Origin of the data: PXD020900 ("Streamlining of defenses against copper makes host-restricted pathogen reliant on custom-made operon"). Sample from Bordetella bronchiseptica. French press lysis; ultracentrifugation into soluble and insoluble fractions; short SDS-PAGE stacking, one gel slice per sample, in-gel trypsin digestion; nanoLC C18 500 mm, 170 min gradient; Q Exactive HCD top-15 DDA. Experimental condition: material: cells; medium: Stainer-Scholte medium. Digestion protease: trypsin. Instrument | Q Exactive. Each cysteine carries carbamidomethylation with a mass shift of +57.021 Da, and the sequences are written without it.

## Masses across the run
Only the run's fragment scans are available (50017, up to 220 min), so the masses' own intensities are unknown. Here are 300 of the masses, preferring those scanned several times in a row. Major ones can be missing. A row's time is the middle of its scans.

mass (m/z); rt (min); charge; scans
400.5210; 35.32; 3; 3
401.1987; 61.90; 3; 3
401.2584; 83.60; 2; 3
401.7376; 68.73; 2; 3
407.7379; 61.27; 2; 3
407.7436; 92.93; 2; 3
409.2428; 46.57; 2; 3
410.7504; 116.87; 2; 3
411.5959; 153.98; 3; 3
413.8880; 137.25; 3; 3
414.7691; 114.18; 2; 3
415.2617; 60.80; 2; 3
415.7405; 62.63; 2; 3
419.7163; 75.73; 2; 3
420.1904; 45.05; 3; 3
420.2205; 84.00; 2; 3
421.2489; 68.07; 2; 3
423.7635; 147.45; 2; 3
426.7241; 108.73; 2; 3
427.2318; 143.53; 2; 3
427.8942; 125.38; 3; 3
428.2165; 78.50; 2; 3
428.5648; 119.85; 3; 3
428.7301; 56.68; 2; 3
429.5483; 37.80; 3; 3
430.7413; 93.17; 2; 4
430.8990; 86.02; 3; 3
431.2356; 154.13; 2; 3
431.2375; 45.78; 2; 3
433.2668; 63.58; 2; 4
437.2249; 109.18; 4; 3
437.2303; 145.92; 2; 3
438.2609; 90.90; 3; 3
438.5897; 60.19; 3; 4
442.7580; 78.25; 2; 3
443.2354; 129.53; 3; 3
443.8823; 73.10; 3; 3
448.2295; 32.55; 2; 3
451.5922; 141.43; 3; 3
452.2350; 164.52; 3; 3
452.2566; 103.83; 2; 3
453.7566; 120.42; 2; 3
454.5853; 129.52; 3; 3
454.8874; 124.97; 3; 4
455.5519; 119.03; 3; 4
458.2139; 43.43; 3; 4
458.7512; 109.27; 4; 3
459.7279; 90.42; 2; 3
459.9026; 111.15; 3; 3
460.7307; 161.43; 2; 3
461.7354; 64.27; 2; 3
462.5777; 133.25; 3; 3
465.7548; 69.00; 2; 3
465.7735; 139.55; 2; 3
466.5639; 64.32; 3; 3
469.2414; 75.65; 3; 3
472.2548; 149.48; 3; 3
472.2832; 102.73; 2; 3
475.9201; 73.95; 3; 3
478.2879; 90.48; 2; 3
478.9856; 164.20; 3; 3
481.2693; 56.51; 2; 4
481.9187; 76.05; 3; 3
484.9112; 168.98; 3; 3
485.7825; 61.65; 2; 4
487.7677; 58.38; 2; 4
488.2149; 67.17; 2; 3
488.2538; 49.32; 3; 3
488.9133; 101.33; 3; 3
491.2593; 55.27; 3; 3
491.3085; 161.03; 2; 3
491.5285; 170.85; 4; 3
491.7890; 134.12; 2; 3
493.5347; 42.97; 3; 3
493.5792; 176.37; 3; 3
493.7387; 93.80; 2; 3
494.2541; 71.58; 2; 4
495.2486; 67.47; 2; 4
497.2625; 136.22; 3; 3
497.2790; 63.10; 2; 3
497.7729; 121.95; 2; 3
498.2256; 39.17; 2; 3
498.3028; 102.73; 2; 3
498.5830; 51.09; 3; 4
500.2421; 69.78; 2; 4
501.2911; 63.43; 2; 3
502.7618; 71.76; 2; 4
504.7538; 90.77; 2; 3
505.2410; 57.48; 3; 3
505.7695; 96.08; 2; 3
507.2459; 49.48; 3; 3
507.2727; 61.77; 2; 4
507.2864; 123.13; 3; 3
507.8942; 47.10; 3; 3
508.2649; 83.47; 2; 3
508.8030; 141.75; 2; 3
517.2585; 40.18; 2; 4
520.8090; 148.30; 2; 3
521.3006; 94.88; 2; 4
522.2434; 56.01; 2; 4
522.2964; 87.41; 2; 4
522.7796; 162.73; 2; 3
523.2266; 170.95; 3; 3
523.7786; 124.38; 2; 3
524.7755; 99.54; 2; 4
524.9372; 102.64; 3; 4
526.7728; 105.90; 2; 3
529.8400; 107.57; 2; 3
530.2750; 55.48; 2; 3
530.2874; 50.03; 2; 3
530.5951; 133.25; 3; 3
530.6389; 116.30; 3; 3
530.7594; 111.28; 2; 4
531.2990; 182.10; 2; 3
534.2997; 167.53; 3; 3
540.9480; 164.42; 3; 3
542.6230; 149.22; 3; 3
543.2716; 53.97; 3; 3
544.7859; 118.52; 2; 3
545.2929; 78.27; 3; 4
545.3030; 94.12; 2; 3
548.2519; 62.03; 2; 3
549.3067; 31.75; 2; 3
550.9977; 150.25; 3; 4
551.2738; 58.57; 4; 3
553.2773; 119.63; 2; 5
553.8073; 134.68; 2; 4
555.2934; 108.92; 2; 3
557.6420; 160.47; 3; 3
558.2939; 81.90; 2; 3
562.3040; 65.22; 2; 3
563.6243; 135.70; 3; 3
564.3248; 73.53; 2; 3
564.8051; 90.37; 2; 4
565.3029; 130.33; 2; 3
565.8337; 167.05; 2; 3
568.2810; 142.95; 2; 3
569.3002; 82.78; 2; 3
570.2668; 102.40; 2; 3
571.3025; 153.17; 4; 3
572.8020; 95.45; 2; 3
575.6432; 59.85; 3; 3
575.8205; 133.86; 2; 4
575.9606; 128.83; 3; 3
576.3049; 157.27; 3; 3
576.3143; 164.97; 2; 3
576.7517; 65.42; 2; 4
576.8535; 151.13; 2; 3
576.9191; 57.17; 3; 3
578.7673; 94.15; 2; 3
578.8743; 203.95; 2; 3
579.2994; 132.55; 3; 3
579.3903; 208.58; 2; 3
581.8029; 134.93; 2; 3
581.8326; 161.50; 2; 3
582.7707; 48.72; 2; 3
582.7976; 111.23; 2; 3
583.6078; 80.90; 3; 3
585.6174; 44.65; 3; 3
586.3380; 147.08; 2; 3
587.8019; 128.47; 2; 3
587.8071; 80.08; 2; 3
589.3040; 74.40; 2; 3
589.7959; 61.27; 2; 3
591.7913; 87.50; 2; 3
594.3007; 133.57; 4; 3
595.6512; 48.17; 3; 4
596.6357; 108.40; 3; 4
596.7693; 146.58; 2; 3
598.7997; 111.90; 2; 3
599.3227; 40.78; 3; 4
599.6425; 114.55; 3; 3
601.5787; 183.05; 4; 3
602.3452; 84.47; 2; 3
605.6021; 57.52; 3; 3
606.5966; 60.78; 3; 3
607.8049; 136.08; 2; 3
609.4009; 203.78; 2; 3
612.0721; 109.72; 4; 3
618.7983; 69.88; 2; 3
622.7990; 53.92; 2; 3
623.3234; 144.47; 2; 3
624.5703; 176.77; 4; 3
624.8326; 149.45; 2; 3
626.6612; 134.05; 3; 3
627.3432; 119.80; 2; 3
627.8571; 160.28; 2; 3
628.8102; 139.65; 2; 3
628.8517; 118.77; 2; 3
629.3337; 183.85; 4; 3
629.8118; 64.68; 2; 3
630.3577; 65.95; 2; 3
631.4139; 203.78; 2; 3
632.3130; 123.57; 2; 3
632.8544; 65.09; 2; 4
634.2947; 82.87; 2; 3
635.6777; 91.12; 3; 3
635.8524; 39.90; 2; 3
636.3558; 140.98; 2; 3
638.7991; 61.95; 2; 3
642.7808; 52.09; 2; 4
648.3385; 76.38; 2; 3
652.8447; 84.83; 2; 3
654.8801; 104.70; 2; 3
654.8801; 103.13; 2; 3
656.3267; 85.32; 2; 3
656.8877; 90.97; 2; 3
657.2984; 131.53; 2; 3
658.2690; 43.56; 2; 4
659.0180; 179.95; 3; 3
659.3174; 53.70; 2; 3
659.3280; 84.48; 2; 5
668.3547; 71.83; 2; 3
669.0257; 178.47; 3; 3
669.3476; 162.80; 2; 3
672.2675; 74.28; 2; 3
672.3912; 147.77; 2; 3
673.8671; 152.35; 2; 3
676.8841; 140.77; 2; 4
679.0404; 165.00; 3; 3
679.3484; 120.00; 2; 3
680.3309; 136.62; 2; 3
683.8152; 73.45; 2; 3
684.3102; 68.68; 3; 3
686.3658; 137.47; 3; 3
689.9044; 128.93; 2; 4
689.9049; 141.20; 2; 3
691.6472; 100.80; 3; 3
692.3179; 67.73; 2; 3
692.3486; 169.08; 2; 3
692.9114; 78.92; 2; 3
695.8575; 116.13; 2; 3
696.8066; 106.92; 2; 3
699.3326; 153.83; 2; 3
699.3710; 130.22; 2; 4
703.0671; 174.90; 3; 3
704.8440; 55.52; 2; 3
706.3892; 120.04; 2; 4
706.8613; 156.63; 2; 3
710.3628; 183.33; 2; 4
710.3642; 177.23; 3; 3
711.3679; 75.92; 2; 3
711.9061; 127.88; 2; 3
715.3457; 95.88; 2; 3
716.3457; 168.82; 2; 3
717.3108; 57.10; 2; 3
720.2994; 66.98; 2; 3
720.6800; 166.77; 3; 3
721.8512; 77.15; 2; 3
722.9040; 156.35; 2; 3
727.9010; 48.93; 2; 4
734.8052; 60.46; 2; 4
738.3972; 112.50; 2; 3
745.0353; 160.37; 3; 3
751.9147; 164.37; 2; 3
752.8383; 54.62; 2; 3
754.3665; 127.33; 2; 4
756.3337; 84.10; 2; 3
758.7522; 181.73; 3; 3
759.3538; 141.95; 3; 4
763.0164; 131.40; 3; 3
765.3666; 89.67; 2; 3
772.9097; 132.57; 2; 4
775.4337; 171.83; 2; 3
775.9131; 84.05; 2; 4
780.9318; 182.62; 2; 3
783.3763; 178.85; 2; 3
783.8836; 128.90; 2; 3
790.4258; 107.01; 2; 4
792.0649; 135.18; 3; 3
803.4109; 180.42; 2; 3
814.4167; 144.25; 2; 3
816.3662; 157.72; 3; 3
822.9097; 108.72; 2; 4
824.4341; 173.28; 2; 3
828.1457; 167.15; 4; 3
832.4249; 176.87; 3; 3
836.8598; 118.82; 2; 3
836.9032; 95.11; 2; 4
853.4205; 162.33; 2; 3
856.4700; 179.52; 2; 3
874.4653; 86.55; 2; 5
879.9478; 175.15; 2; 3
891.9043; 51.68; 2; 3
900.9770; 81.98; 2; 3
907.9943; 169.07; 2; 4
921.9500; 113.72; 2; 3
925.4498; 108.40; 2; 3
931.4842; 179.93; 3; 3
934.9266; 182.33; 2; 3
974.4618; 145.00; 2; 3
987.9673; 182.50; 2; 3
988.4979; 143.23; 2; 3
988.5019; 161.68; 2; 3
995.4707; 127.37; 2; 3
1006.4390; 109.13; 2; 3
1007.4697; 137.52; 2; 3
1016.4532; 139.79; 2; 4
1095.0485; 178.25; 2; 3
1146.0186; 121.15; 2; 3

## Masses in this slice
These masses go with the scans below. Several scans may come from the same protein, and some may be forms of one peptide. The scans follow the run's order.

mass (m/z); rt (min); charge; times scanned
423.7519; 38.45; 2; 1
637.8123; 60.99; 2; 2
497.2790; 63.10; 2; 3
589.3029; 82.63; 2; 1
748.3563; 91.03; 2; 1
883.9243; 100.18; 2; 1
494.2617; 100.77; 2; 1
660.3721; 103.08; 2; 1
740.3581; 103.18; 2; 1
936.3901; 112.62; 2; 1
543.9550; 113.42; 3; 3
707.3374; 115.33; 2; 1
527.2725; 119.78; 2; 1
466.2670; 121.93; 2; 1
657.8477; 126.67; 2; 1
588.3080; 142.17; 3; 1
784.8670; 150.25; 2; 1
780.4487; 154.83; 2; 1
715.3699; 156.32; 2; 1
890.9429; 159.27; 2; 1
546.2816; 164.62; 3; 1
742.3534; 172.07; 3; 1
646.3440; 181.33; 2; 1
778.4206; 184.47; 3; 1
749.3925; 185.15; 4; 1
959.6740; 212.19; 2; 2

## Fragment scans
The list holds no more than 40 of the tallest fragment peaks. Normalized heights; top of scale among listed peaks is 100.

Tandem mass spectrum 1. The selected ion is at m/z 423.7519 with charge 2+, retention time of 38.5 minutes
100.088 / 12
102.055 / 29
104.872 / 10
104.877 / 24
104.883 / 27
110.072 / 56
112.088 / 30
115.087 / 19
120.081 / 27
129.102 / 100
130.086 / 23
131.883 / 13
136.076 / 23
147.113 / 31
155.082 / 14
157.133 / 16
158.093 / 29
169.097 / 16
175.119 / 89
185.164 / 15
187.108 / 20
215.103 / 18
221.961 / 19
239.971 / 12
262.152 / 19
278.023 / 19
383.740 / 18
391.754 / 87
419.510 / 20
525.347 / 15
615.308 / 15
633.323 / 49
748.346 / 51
Candidate peptides: none found

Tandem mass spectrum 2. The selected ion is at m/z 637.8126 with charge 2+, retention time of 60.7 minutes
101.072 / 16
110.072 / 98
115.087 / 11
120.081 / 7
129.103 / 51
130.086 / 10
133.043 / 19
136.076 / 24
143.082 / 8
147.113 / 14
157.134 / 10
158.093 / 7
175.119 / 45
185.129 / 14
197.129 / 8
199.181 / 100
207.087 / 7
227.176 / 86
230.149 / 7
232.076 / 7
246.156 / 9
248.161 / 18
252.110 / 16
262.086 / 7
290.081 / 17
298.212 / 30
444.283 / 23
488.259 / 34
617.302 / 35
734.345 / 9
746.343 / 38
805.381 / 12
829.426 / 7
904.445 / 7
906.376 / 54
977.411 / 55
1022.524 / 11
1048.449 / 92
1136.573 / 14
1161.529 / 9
Candidate peptides:
  ILAACEEGNAAR: near certain
Peak annotations: 175.119 y1, 246.156 y2, 488.259 y5, 617.302 y6, 746.343 y7, 906.376 y8, 977.411 y9, 1048.449 y10, 1161.529 y11, 227.176 b2, 298.212 b3, 158.093 y1-NH3, 199.181 a2, 115.087 int AA-CO, 143.082 int AA, 157.134 int LA-CO, 185.129 int LA, 232.076 int AC, 262.086 int CE-CO, 290.081 int CE, 133.043 imm(C(cam))

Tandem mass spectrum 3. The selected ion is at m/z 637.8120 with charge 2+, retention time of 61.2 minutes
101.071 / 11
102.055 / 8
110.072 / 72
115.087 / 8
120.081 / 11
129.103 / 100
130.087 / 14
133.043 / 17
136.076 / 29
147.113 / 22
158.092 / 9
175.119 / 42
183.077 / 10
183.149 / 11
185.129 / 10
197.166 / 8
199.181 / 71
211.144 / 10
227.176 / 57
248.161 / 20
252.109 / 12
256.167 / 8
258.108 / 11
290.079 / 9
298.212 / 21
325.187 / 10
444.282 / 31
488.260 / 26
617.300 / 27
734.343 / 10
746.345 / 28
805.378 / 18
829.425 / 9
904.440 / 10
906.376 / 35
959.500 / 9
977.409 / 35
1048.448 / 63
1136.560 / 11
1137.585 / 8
Same precursor as scan 2. The peaks in common include scan 2's b3, y1, y5, y6, y7, y8, y9 and y10.
Candidate peptides:
  ILAACEEGNAAR: near certain
Peak annotations: 175.119 y1, 488.260 y5, 617.300 y6, 746.345 y7, 906.376 y8, 977.409 y9, 1048.448 y10, 227.176 b2, 298.212 b3, 158.092 y1-NH3, 199.181 a2, 185.129 int LA, 256.167 int LAA, 290.079 int CE, 102.055 imm(E), 133.043 imm(C(cam))

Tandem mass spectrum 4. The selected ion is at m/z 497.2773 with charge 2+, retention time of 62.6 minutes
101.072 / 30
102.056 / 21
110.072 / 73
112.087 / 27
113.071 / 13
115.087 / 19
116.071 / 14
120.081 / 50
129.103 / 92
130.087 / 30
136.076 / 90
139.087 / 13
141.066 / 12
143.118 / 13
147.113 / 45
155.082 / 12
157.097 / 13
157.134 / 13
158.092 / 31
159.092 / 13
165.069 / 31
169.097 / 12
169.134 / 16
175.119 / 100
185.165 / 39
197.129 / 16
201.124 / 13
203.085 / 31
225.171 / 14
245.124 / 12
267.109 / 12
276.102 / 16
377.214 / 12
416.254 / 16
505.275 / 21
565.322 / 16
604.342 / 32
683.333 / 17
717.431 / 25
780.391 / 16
Candidate peptides:
  RLLDAYSR: long shot
Peak annotations: 175.119 y1, 158.092 y1-NH3, 245.124 y2-NH3, 112.087 imm(R-NH3), 136.076 imm(Y)

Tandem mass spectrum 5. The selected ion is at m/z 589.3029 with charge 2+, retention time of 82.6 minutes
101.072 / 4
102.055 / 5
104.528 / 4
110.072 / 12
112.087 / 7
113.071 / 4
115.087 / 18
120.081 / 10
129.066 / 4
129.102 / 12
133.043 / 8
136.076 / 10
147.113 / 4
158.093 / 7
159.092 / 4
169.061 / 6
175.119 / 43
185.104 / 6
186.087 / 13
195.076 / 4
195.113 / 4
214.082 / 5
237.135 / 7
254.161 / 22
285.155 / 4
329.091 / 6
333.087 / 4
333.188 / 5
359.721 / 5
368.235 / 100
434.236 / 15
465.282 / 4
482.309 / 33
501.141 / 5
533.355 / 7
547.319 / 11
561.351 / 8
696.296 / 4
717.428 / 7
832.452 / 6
Candidate peptides: unknown
Several fragments fit a peptide of similar m/z: EGCDGLITSAR, 2+, precursor 589.78. Ions: 175.119 y1, 333.188 y3, 434.236 y4, 547.319 y5, 717.428 y7, 832.452 y8

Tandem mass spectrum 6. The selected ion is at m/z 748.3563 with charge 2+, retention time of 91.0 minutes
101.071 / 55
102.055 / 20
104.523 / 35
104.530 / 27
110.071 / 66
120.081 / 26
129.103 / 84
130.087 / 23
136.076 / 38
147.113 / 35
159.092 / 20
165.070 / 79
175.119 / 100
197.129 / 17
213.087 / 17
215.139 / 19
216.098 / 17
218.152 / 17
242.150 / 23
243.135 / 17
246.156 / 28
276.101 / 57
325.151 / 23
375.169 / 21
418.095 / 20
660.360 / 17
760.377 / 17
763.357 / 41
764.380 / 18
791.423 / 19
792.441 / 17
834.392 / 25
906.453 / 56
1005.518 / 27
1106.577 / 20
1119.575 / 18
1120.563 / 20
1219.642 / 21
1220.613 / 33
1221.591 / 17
Candidate peptides:
  M(ox)QNTVDESSLVTR: near certain
Peak annotations: 175.119 y1, 791.423 y7, 906.453 y8, 1005.518 y9, 1106.577 y10, 1220.613 y11, 276.101 b2, 101.071 imm(Q), 102.055 imm(E)

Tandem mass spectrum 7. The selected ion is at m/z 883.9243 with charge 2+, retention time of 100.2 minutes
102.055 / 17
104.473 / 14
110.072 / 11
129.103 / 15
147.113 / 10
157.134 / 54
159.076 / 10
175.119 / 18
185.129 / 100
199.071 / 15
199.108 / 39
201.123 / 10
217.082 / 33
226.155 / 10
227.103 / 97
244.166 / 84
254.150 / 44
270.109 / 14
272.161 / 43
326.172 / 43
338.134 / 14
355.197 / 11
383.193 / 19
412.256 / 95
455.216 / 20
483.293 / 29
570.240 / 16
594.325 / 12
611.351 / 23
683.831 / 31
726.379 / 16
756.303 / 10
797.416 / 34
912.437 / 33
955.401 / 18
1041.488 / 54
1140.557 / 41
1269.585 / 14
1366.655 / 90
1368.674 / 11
Candidate peptides:
  IASEPEVEDADQAPAPK: near certain
Peak annotations: 147.113 y1, 244.166 y2, 412.256 y4, 483.293 y5, 611.351 y6, 797.416 y8, 912.437 y9, 1140.557 y11, 1366.655 y13, 683.831 y13++, 185.129 b2, 272.161 b3, 129.103 y1-H2O, 226.155 y2-H2O, 594.325 y6-NH3, 254.150 b3-H2O, 383.193 b4-H2O, 157.134 a2, 159.076 int AS, 199.071 int SE-H2O, 199.108 int EP-CO, 217.082 int SE, 227.103 int EP, 326.172 int PEV, 455.216 int EPEV, 570.240 int PEVED, 102.055 imm(E)

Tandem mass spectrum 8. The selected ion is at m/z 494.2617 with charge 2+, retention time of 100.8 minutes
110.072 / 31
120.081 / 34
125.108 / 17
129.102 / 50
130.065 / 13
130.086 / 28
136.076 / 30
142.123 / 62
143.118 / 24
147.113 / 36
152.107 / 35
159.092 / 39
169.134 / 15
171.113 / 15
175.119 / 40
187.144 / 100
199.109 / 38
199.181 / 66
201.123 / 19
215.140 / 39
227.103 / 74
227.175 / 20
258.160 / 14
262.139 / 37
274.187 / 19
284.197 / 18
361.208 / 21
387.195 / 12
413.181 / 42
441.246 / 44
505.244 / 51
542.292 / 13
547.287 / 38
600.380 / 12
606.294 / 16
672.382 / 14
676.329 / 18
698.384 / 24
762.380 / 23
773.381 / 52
Candidate peptides:
  LTPEWVDK: near certain
Peak annotations: 147.113 y1, 262.139 y2, 361.208 y3, 547.287 y4, 676.329 y5, 773.381 y6, 387.195 y6++, 215.140 b2, 129.102 y1-H2O, 130.086 y1-NH3, 187.144 a2, 284.197 a3, 413.181 int PEW, 159.092 imm(W)

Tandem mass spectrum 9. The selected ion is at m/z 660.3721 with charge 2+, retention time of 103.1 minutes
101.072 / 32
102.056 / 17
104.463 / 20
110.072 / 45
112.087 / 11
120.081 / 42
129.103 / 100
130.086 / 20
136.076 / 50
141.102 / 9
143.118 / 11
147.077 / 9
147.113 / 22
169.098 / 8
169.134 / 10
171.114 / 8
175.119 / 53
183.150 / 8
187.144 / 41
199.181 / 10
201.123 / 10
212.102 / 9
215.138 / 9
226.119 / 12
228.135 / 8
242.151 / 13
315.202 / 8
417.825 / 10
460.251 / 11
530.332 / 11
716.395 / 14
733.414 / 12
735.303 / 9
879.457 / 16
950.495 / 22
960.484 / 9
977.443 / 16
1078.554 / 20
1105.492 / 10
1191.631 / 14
Candidate peptides:
  KLQAYGEEILR: near certain
Peak annotations: 175.119 y1, 530.332 y4, 716.395 y6, 879.457 y7, 950.495 y8, 1078.554 y9, 1191.631 y10, 101.072 imm(Q), 102.056 imm(E), 112.087 imm(R-NH3), 136.076 imm(Y)

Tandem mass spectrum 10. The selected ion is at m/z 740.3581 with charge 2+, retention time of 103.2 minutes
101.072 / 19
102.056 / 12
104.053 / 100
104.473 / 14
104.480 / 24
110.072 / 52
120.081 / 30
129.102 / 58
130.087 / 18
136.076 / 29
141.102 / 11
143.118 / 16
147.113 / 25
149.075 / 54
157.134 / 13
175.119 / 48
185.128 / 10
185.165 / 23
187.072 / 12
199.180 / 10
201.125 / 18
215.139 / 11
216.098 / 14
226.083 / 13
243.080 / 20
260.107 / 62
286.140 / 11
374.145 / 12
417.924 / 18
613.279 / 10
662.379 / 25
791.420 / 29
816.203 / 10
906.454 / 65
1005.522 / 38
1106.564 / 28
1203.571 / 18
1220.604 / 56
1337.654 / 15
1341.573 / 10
Against scan 6, this peptide measures about 16.00 Da lighter. Shared peaks include that scan's y1, y7, y8, y9, y10 and y11. Shifted by that mass: scan 6's b2 to 260.107.
Candidate peptides:
  MQNTVDESSLVTR: near certain
Peak annotations: 175.119 y1, 662.379 y6, 791.420 y7, 906.454 y8, 1005.522 y9, 1106.564 y10, 1220.604 y11, 260.107 b2, 374.145 b3, 1203.571 y11-NH3, 243.080 b2-NH3, 201.125 int TV, 216.098 int NT, 101.072 imm(Q), 102.056 imm(E), 104.053 imm(M)

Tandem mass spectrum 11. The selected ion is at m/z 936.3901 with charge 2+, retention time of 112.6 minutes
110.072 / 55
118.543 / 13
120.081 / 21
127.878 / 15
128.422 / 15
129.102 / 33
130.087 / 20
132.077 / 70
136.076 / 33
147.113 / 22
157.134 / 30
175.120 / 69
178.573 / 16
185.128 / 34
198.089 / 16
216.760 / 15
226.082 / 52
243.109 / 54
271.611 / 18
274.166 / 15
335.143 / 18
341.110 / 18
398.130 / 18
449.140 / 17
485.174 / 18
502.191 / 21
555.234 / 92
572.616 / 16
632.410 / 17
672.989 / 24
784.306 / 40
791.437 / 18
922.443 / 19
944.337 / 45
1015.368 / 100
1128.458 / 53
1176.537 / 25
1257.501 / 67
Candidate peptides:
  NQDGSIEIACGGDGYCR: near certain
Peak annotations: 175.120 y1, 555.234 y4, 784.306 y7, 944.337 y8, 1015.368 y9, 1128.458 y10, 1257.501 y11, 243.109 b2, 502.191 b5, 226.082 b2-NH3, 341.110 b3-NH3, 398.130 b4-NH3, 157.134 int IA-CO, 185.128 int IA, 136.076 imm(Y)

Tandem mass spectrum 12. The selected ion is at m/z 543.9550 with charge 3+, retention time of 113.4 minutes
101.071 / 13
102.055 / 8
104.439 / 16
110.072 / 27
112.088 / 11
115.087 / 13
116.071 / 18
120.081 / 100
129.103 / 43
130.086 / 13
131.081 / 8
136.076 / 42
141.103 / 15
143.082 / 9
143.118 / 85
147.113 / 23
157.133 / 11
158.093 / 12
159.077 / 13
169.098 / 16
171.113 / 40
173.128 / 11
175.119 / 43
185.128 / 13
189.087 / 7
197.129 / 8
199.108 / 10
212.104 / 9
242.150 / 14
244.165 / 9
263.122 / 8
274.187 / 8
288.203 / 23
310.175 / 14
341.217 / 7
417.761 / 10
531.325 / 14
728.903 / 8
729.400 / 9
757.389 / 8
Candidate peptides: no confident match

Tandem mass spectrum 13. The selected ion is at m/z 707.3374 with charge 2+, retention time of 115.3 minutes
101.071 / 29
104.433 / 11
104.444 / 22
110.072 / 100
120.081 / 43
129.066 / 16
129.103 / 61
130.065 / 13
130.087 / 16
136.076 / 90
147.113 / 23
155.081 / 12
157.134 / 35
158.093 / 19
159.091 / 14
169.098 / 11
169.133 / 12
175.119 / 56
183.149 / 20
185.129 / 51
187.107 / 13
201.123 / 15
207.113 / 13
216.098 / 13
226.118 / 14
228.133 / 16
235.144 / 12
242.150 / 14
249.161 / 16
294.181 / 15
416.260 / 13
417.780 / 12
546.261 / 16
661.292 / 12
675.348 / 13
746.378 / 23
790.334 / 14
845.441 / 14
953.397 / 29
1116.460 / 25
Candidate peptides:
  IAIYYEDEAGNR: near certain
Peak annotations: 175.119 y1, 546.261 y5, 661.292 y6, 790.334 y7, 953.397 y8, 1116.460 y9, 185.129 b2, 158.093 y1-NH3, 157.134 a2, 136.076 imm(Y)

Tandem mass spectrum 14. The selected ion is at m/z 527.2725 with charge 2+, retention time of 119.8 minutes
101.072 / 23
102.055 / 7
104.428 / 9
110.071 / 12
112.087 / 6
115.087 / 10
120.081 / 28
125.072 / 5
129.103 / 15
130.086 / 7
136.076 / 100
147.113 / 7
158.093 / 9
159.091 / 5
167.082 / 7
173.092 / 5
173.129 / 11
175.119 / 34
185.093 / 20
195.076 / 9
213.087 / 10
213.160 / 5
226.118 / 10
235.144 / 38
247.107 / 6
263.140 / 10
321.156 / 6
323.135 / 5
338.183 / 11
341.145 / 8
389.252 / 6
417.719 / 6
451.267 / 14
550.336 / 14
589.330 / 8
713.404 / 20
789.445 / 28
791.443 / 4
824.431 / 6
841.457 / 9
Candidate peptides:
  DPQYVLYR: near certain
Peak annotations: 175.119 y1, 338.183 y2, 451.267 y3, 550.336 y4, 713.404 y5, 841.457 y6, 213.087 b2, 341.145 b3, 158.093 y1-NH3, 321.156 y2-NH3, 824.431 y6-NH3, 195.076 b2-H2O, 323.135 b3-H2O, 185.093 a2, 213.160 int VL, 226.118 int PQ, 235.144 int YV-CO, 263.140 int YV, 101.072 imm(Q), 112.087 imm(R-NH3), 136.076 imm(Y)

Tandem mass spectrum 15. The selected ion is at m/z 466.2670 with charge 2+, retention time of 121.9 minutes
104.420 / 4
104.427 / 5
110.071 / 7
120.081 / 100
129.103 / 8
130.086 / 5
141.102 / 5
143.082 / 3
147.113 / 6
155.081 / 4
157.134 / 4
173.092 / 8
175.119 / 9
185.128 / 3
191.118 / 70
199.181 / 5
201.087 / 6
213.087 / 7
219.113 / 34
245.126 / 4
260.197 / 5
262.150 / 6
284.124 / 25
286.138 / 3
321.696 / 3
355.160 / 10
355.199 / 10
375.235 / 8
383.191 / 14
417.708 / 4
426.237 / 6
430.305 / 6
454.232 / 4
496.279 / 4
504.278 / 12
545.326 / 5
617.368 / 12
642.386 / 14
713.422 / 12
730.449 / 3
Candidate peptides:
  AFAPDAVLK: near certain
Peak annotations: 147.113 y1, 260.197 y2, 430.305 y4, 545.326 y5, 642.386 y6, 321.696 y6++, 713.422 y7, 219.113 b2, 129.103 y1-H2O, 130.086 y1-NH3, 191.118 a2, 262.150 a3, 213.087 int PD, 284.124 int APD, 355.160 int APDA, 383.191 int PDAV, 496.279 int PDAVL, 120.081 imm(F)

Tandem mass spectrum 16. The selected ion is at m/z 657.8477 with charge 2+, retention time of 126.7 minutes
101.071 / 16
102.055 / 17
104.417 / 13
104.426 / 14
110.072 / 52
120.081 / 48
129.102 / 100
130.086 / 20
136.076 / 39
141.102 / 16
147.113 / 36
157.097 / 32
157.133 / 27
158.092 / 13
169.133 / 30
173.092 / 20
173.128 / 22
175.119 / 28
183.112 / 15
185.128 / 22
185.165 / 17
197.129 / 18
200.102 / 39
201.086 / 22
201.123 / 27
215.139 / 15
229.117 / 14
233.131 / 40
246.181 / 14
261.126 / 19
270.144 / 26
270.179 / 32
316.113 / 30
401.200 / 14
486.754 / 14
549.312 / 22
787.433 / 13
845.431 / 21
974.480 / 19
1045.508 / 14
Candidate peptides:
  AEDIVLVDAAGNK: toss-up
Peak annotations: 147.113 y1, 787.433 y8, 201.086 b2, 316.113 b3, 129.102 y1-H2O, 130.086 y1-NH3, 173.092 a2, 102.055 imm(E)

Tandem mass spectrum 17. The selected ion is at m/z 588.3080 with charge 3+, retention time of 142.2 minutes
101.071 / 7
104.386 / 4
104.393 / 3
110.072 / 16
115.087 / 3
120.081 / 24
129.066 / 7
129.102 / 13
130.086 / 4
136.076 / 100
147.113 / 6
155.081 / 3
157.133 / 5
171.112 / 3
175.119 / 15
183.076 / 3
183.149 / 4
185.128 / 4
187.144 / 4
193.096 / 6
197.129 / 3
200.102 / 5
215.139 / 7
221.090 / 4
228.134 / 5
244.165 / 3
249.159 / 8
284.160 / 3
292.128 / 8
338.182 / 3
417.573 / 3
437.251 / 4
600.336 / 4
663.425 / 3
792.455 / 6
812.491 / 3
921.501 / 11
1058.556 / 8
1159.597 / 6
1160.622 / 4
Candidate peptides:
  AGYLAQTHEELLVYR: near certain
Peak annotations: 175.119 y1, 338.182 y2, 437.251 y3, 663.425 y5, 792.455 y6, 921.501 y7, 1058.556 y8, 1159.597 y9, 129.066 b2, 292.128 b3, 101.071 a2, 157.133 int LA-CO, 185.128 int LA, 193.096 int GY-CO, 200.102 int AQ, 221.090 int GY, 110.072 imm(H), 136.076 imm(Y)

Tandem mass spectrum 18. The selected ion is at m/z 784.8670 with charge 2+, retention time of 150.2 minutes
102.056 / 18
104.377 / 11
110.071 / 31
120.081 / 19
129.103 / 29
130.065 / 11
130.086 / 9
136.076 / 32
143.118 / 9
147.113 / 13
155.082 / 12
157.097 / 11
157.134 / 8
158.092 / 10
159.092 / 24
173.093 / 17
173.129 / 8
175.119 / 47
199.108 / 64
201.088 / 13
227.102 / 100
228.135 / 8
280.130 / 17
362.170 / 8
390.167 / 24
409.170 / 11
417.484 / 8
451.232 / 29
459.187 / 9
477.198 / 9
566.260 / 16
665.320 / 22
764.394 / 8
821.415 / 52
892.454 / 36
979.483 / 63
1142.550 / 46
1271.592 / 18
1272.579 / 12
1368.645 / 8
Candidate peptides:
  EAPEYSAGVVDFER: near certain
Peak annotations: 175.119 y1, 451.232 y3, 566.260 y4, 665.320 y5, 764.394 y6, 821.415 y7, 892.454 y8, 979.483 y9, 1142.550 y10, 1271.592 y11, 1368.645 y12, 201.088 b2, 158.092 y1-NH3, 280.130 b3-H2O, 409.170 b4-H2O, 102.056 a1, 173.093 a2, 129.103 int GV-CO, 157.097 int GV, 199.108 int PE-CO, 227.102 int PE, 228.135 int AGV, 362.170 int VDF, 390.167 int PEY, 477.198 int PEYS, 120.081 imm(F), 136.076 imm(Y)

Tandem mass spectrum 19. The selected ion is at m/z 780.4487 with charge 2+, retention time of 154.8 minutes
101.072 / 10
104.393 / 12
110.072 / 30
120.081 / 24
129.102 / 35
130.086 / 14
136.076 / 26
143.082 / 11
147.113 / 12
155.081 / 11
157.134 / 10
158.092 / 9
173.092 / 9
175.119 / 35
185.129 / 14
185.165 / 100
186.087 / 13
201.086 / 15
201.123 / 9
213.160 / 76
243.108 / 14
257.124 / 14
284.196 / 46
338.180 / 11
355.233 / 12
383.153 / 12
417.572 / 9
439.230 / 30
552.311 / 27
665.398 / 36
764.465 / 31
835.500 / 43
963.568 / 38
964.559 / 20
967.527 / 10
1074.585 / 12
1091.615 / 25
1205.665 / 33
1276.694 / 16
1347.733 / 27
Candidate peptides:
  VIAANQQAVLLTYR: near certain
Peak annotations: 175.119 y1, 338.180 y2, 439.230 y3, 552.311 y4, 665.398 y5, 764.465 y6, 835.500 y7, 963.568 y8, 1091.615 y9, 1205.665 y10, 1276.694 y11, 1347.733 y12, 213.160 b2, 284.196 b3, 355.233 b4, 158.092 y1-NH3, 1074.585 y9-NH3, 185.165 a2, 143.082 int AA, 157.134 int IA-CO, 185.129 int IA, 186.087 int AN, 243.108 int NQ, 257.124 int QQ, 101.072 imm(Q), 136.076 imm(Y)

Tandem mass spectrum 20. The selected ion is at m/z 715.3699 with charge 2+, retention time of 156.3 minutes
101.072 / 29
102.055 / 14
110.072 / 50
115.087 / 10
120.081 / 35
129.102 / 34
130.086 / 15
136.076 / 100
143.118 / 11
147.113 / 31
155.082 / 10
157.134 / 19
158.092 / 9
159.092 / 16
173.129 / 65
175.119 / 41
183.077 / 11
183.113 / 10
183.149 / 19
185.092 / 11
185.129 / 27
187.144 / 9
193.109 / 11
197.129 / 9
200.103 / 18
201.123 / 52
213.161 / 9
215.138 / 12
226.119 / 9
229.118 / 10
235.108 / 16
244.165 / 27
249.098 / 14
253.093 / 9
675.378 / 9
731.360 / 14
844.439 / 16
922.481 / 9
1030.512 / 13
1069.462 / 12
Candidate peptides:
  TVAQWIEEQTPK: near certain
Peak annotations: 147.113 y1, 244.165 y2, 731.360 y6, 844.439 y7, 1030.512 y8, 201.123 b2, 129.102 y1-H2O, 130.086 y1-NH3, 183.113 b2-H2O, 173.129 a2, 101.072 imm(Q), 102.055 imm(E), 159.092 imm(W)

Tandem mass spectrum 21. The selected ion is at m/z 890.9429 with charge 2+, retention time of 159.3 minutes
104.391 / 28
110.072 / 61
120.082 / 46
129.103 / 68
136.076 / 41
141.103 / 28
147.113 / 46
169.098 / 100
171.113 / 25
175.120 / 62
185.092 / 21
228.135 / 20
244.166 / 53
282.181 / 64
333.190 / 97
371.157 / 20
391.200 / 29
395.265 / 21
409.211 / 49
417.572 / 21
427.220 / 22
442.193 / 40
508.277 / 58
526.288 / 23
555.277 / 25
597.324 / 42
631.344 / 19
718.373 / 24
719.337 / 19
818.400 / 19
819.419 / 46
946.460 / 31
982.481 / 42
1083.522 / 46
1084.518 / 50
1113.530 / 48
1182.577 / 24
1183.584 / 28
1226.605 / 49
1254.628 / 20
Candidate peptides:
  ASDPAILMYTSGTTGAPK: near certain
Peak annotations: 147.113 y1, 244.166 y2, 631.344 y7, 718.373 y8, 819.419 y9, 982.481 y10, 1113.530 y11, 1226.605 y12, 371.157 b4, 442.193 b5, 555.277 b6, 129.103 y1-H2O, 282.181 int PAI, 395.265 int PAIL, 136.076 imm(Y)

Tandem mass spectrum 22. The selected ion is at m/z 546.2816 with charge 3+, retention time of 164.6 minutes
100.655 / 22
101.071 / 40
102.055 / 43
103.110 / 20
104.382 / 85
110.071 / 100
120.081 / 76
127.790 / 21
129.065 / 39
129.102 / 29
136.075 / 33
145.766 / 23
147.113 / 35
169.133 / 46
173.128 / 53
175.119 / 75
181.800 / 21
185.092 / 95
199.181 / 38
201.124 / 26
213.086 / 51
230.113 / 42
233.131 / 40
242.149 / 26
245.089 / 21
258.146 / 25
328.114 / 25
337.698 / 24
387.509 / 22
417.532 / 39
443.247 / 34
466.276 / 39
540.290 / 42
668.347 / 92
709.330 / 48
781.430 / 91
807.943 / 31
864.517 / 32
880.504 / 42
Candidate peptides:
  DPDSITQVLQEHVR: near certain
Peak annotations: 175.119 y1, 540.290 y4, 668.347 y5, 781.430 y6, 880.504 y7, 213.086 b2, 328.114 b3, 185.092 a2, 101.071 imm(Q), 102.055 imm(E), 110.071 imm(H)

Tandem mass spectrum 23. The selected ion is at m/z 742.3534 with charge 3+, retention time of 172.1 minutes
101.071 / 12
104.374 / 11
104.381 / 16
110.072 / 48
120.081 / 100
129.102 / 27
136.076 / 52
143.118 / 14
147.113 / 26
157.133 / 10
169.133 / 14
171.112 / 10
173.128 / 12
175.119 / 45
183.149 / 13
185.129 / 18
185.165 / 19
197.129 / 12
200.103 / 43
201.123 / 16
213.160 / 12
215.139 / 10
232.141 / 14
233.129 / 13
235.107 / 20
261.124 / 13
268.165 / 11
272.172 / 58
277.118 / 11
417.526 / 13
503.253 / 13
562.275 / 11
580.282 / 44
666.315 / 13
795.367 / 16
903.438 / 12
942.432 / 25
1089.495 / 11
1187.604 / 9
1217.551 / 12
Candidate peptides:
  HINASGPPYAGAFFEYEAQR: very likely
Peak annotations: 175.119 y1, 503.253 y4, 666.315 y5, 795.367 y6, 942.432 y7, 1089.495 y8, 1217.551 y10, 580.282 b6, 562.275 b6-H2O, 200.103 int AQ, 233.129 int PY-CO, 235.107 int YA, 261.124 int PY, 277.118 int FE, 101.071 imm(Q), 110.072 imm(H), 120.081 imm(F), 136.076 imm(Y)

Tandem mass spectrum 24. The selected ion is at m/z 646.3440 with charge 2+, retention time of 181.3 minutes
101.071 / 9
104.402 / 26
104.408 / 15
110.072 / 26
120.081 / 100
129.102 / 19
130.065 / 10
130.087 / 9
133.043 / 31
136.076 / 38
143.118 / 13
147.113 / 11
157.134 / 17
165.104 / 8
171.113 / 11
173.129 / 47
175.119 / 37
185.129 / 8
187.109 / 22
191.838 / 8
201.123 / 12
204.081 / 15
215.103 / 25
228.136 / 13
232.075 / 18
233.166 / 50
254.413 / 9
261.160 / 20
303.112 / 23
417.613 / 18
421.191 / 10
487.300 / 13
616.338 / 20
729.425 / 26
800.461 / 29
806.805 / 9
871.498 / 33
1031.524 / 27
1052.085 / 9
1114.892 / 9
Candidate peptides:
  LFCAALEQLAR: near certain
Peak annotations: 175.119 y1, 487.300 y4, 616.338 y5, 729.425 y6, 800.461 y7, 871.498 y8, 1031.524 y9, 261.160 b2, 421.191 b3, 233.166 a2, 157.134 int AL-CO, 185.129 int AL, 204.081 int CA-CO, 232.075 int CA, 303.112 int CAA, 101.071 imm(Q), 120.081 imm(F), 133.043 imm(C(cam))

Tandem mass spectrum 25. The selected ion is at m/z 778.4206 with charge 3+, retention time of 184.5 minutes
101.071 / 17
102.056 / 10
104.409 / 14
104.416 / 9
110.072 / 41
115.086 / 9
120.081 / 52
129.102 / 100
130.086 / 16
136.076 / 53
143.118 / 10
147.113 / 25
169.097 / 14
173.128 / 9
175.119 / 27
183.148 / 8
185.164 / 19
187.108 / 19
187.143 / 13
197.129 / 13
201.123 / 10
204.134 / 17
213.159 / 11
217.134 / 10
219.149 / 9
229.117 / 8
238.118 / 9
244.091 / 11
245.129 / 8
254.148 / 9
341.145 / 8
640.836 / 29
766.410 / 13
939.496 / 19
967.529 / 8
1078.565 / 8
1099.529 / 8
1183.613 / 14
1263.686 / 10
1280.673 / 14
Candidate peptides: no reliable match

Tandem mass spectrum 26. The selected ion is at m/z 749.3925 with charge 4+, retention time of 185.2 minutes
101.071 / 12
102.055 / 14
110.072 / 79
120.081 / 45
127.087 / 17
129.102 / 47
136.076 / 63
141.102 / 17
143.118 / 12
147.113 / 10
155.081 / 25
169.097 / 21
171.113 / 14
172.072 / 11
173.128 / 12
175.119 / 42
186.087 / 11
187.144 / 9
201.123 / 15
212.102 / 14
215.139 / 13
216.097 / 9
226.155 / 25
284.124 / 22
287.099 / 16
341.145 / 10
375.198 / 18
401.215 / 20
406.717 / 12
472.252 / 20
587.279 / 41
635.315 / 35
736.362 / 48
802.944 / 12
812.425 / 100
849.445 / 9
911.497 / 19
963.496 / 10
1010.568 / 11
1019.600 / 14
Candidate peptides:
  IGPGEIENCLLGHPAVANAAVVPKPDAER: very likely
Peak annotations: 175.119 y1, 375.198 y3, 587.279 y5, 812.425 y7, 406.717 y7++, 911.497 y8, 1010.568 y9, 802.944 y16++, 171.113 b2, 143.118 a2, 212.102 int GPG, 284.124 int PGE, 341.145 int GPGE, 102.055 imm(E), 110.072 imm(H)

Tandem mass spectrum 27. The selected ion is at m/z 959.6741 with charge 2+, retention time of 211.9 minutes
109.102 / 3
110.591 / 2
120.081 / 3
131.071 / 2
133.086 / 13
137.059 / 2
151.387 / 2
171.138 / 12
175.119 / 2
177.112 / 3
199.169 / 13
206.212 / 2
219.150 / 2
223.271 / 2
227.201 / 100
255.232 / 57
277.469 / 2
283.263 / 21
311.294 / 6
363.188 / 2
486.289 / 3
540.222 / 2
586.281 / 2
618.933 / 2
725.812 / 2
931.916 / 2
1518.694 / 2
Candidate peptides: unknown

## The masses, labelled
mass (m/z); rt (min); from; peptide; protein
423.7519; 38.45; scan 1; unknown; -
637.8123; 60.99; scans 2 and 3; ILAACEEGNAAR; FCD domain protein (A0ABR4RFV2)
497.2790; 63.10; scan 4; RLLDAYSR (only a guess); FCD domain protein (A0ABR4RFV2), if the peptide is right
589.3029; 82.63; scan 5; unknown; -
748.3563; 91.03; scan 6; M(ox)QNTVDESSLVTR; Transcriptional regulator, TetR family (A0ABR4R8V6)
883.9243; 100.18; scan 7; IASEPEVEDADQAPAPK; Transcriptional regulator, TetR family (A0ABR4R8V6)
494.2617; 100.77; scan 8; LTPEWVDK; wbmR
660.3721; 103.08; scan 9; KLQAYGEEILR; recQ
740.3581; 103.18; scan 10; MQNTVDESSLVTR; Transcriptional regulator, TetR family (A0ABR4R8V6)
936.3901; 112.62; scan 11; NQDGSIEIACGGDGYCR; wbmR
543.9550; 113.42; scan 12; unknown; -
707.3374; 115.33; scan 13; IAIYYEDEAGNR; AMP-binding enzyme (A0ABR4RIF1)
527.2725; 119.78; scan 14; DPQYVLYR; wbmR
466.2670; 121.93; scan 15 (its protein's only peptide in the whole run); AFAPDAVLK; N-acetyltransferase YedL (A0ABR4RET8) (rests on one peptide)
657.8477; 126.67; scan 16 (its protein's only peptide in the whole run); AEDIVLVDAAGNK (uncertain); Adolase (A0A0H3LMS5), if the peptide is right (rests on one peptide)
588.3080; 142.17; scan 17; AGYLAQTHEELLVYR; Transcriptional regulator, TetR family (A0ABR4R8V6)
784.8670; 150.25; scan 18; EAPEYSAGVVDFER; wbmR
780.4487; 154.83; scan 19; VIAANQQAVLLTYR; Transcriptional regulator, TetR family (A0ABR4R8V6)
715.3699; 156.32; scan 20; TVAQWIEEQTPK; wbmR
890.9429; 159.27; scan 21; ASDPAILMYTSGTTGAPK; AMP-binding enzyme (A0ABR4RIF1)
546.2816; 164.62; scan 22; DPDSITQVLQEHVR; AMP-binding enzyme (A0ABR4RIF1)
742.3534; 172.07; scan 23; HINASGPPYAGAFFEYEAQR; wbmR
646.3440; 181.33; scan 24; LFCAALEQLAR; wbmR
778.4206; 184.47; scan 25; unknown; -
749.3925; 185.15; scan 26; IGPGEIENCLLGHPAVANAAVVPKPDAER; AMP-binding enzyme (A0ABR4RIF1)
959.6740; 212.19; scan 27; unknown; -

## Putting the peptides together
- Scans 6, 7, 10, 17 and 19: 4 peptides of Transcriptional regulator, TetR family (L490_0317, A0ABR4R8V6). These scans cover residues 24-36, 123-136, 170-184 and 243-259 of its 270 residues.
- Scans 8, 11, 14, 18, 20, 23 and 24: 7 peptides of Formyl transferase (wbmR, A0A0H3LGG1). These scans cover residues 34-47, 62-69, 160-190, 223-242 and 267-283 of its 309 residues.
- Scans 13, 21, 22 and 26: 4 peptides of AMP-binding enzyme (L490_3468, A0ABR4RIF1). These scans cover residues 40-51, 183-200, 451-479 and 497-510 of its 554 residues.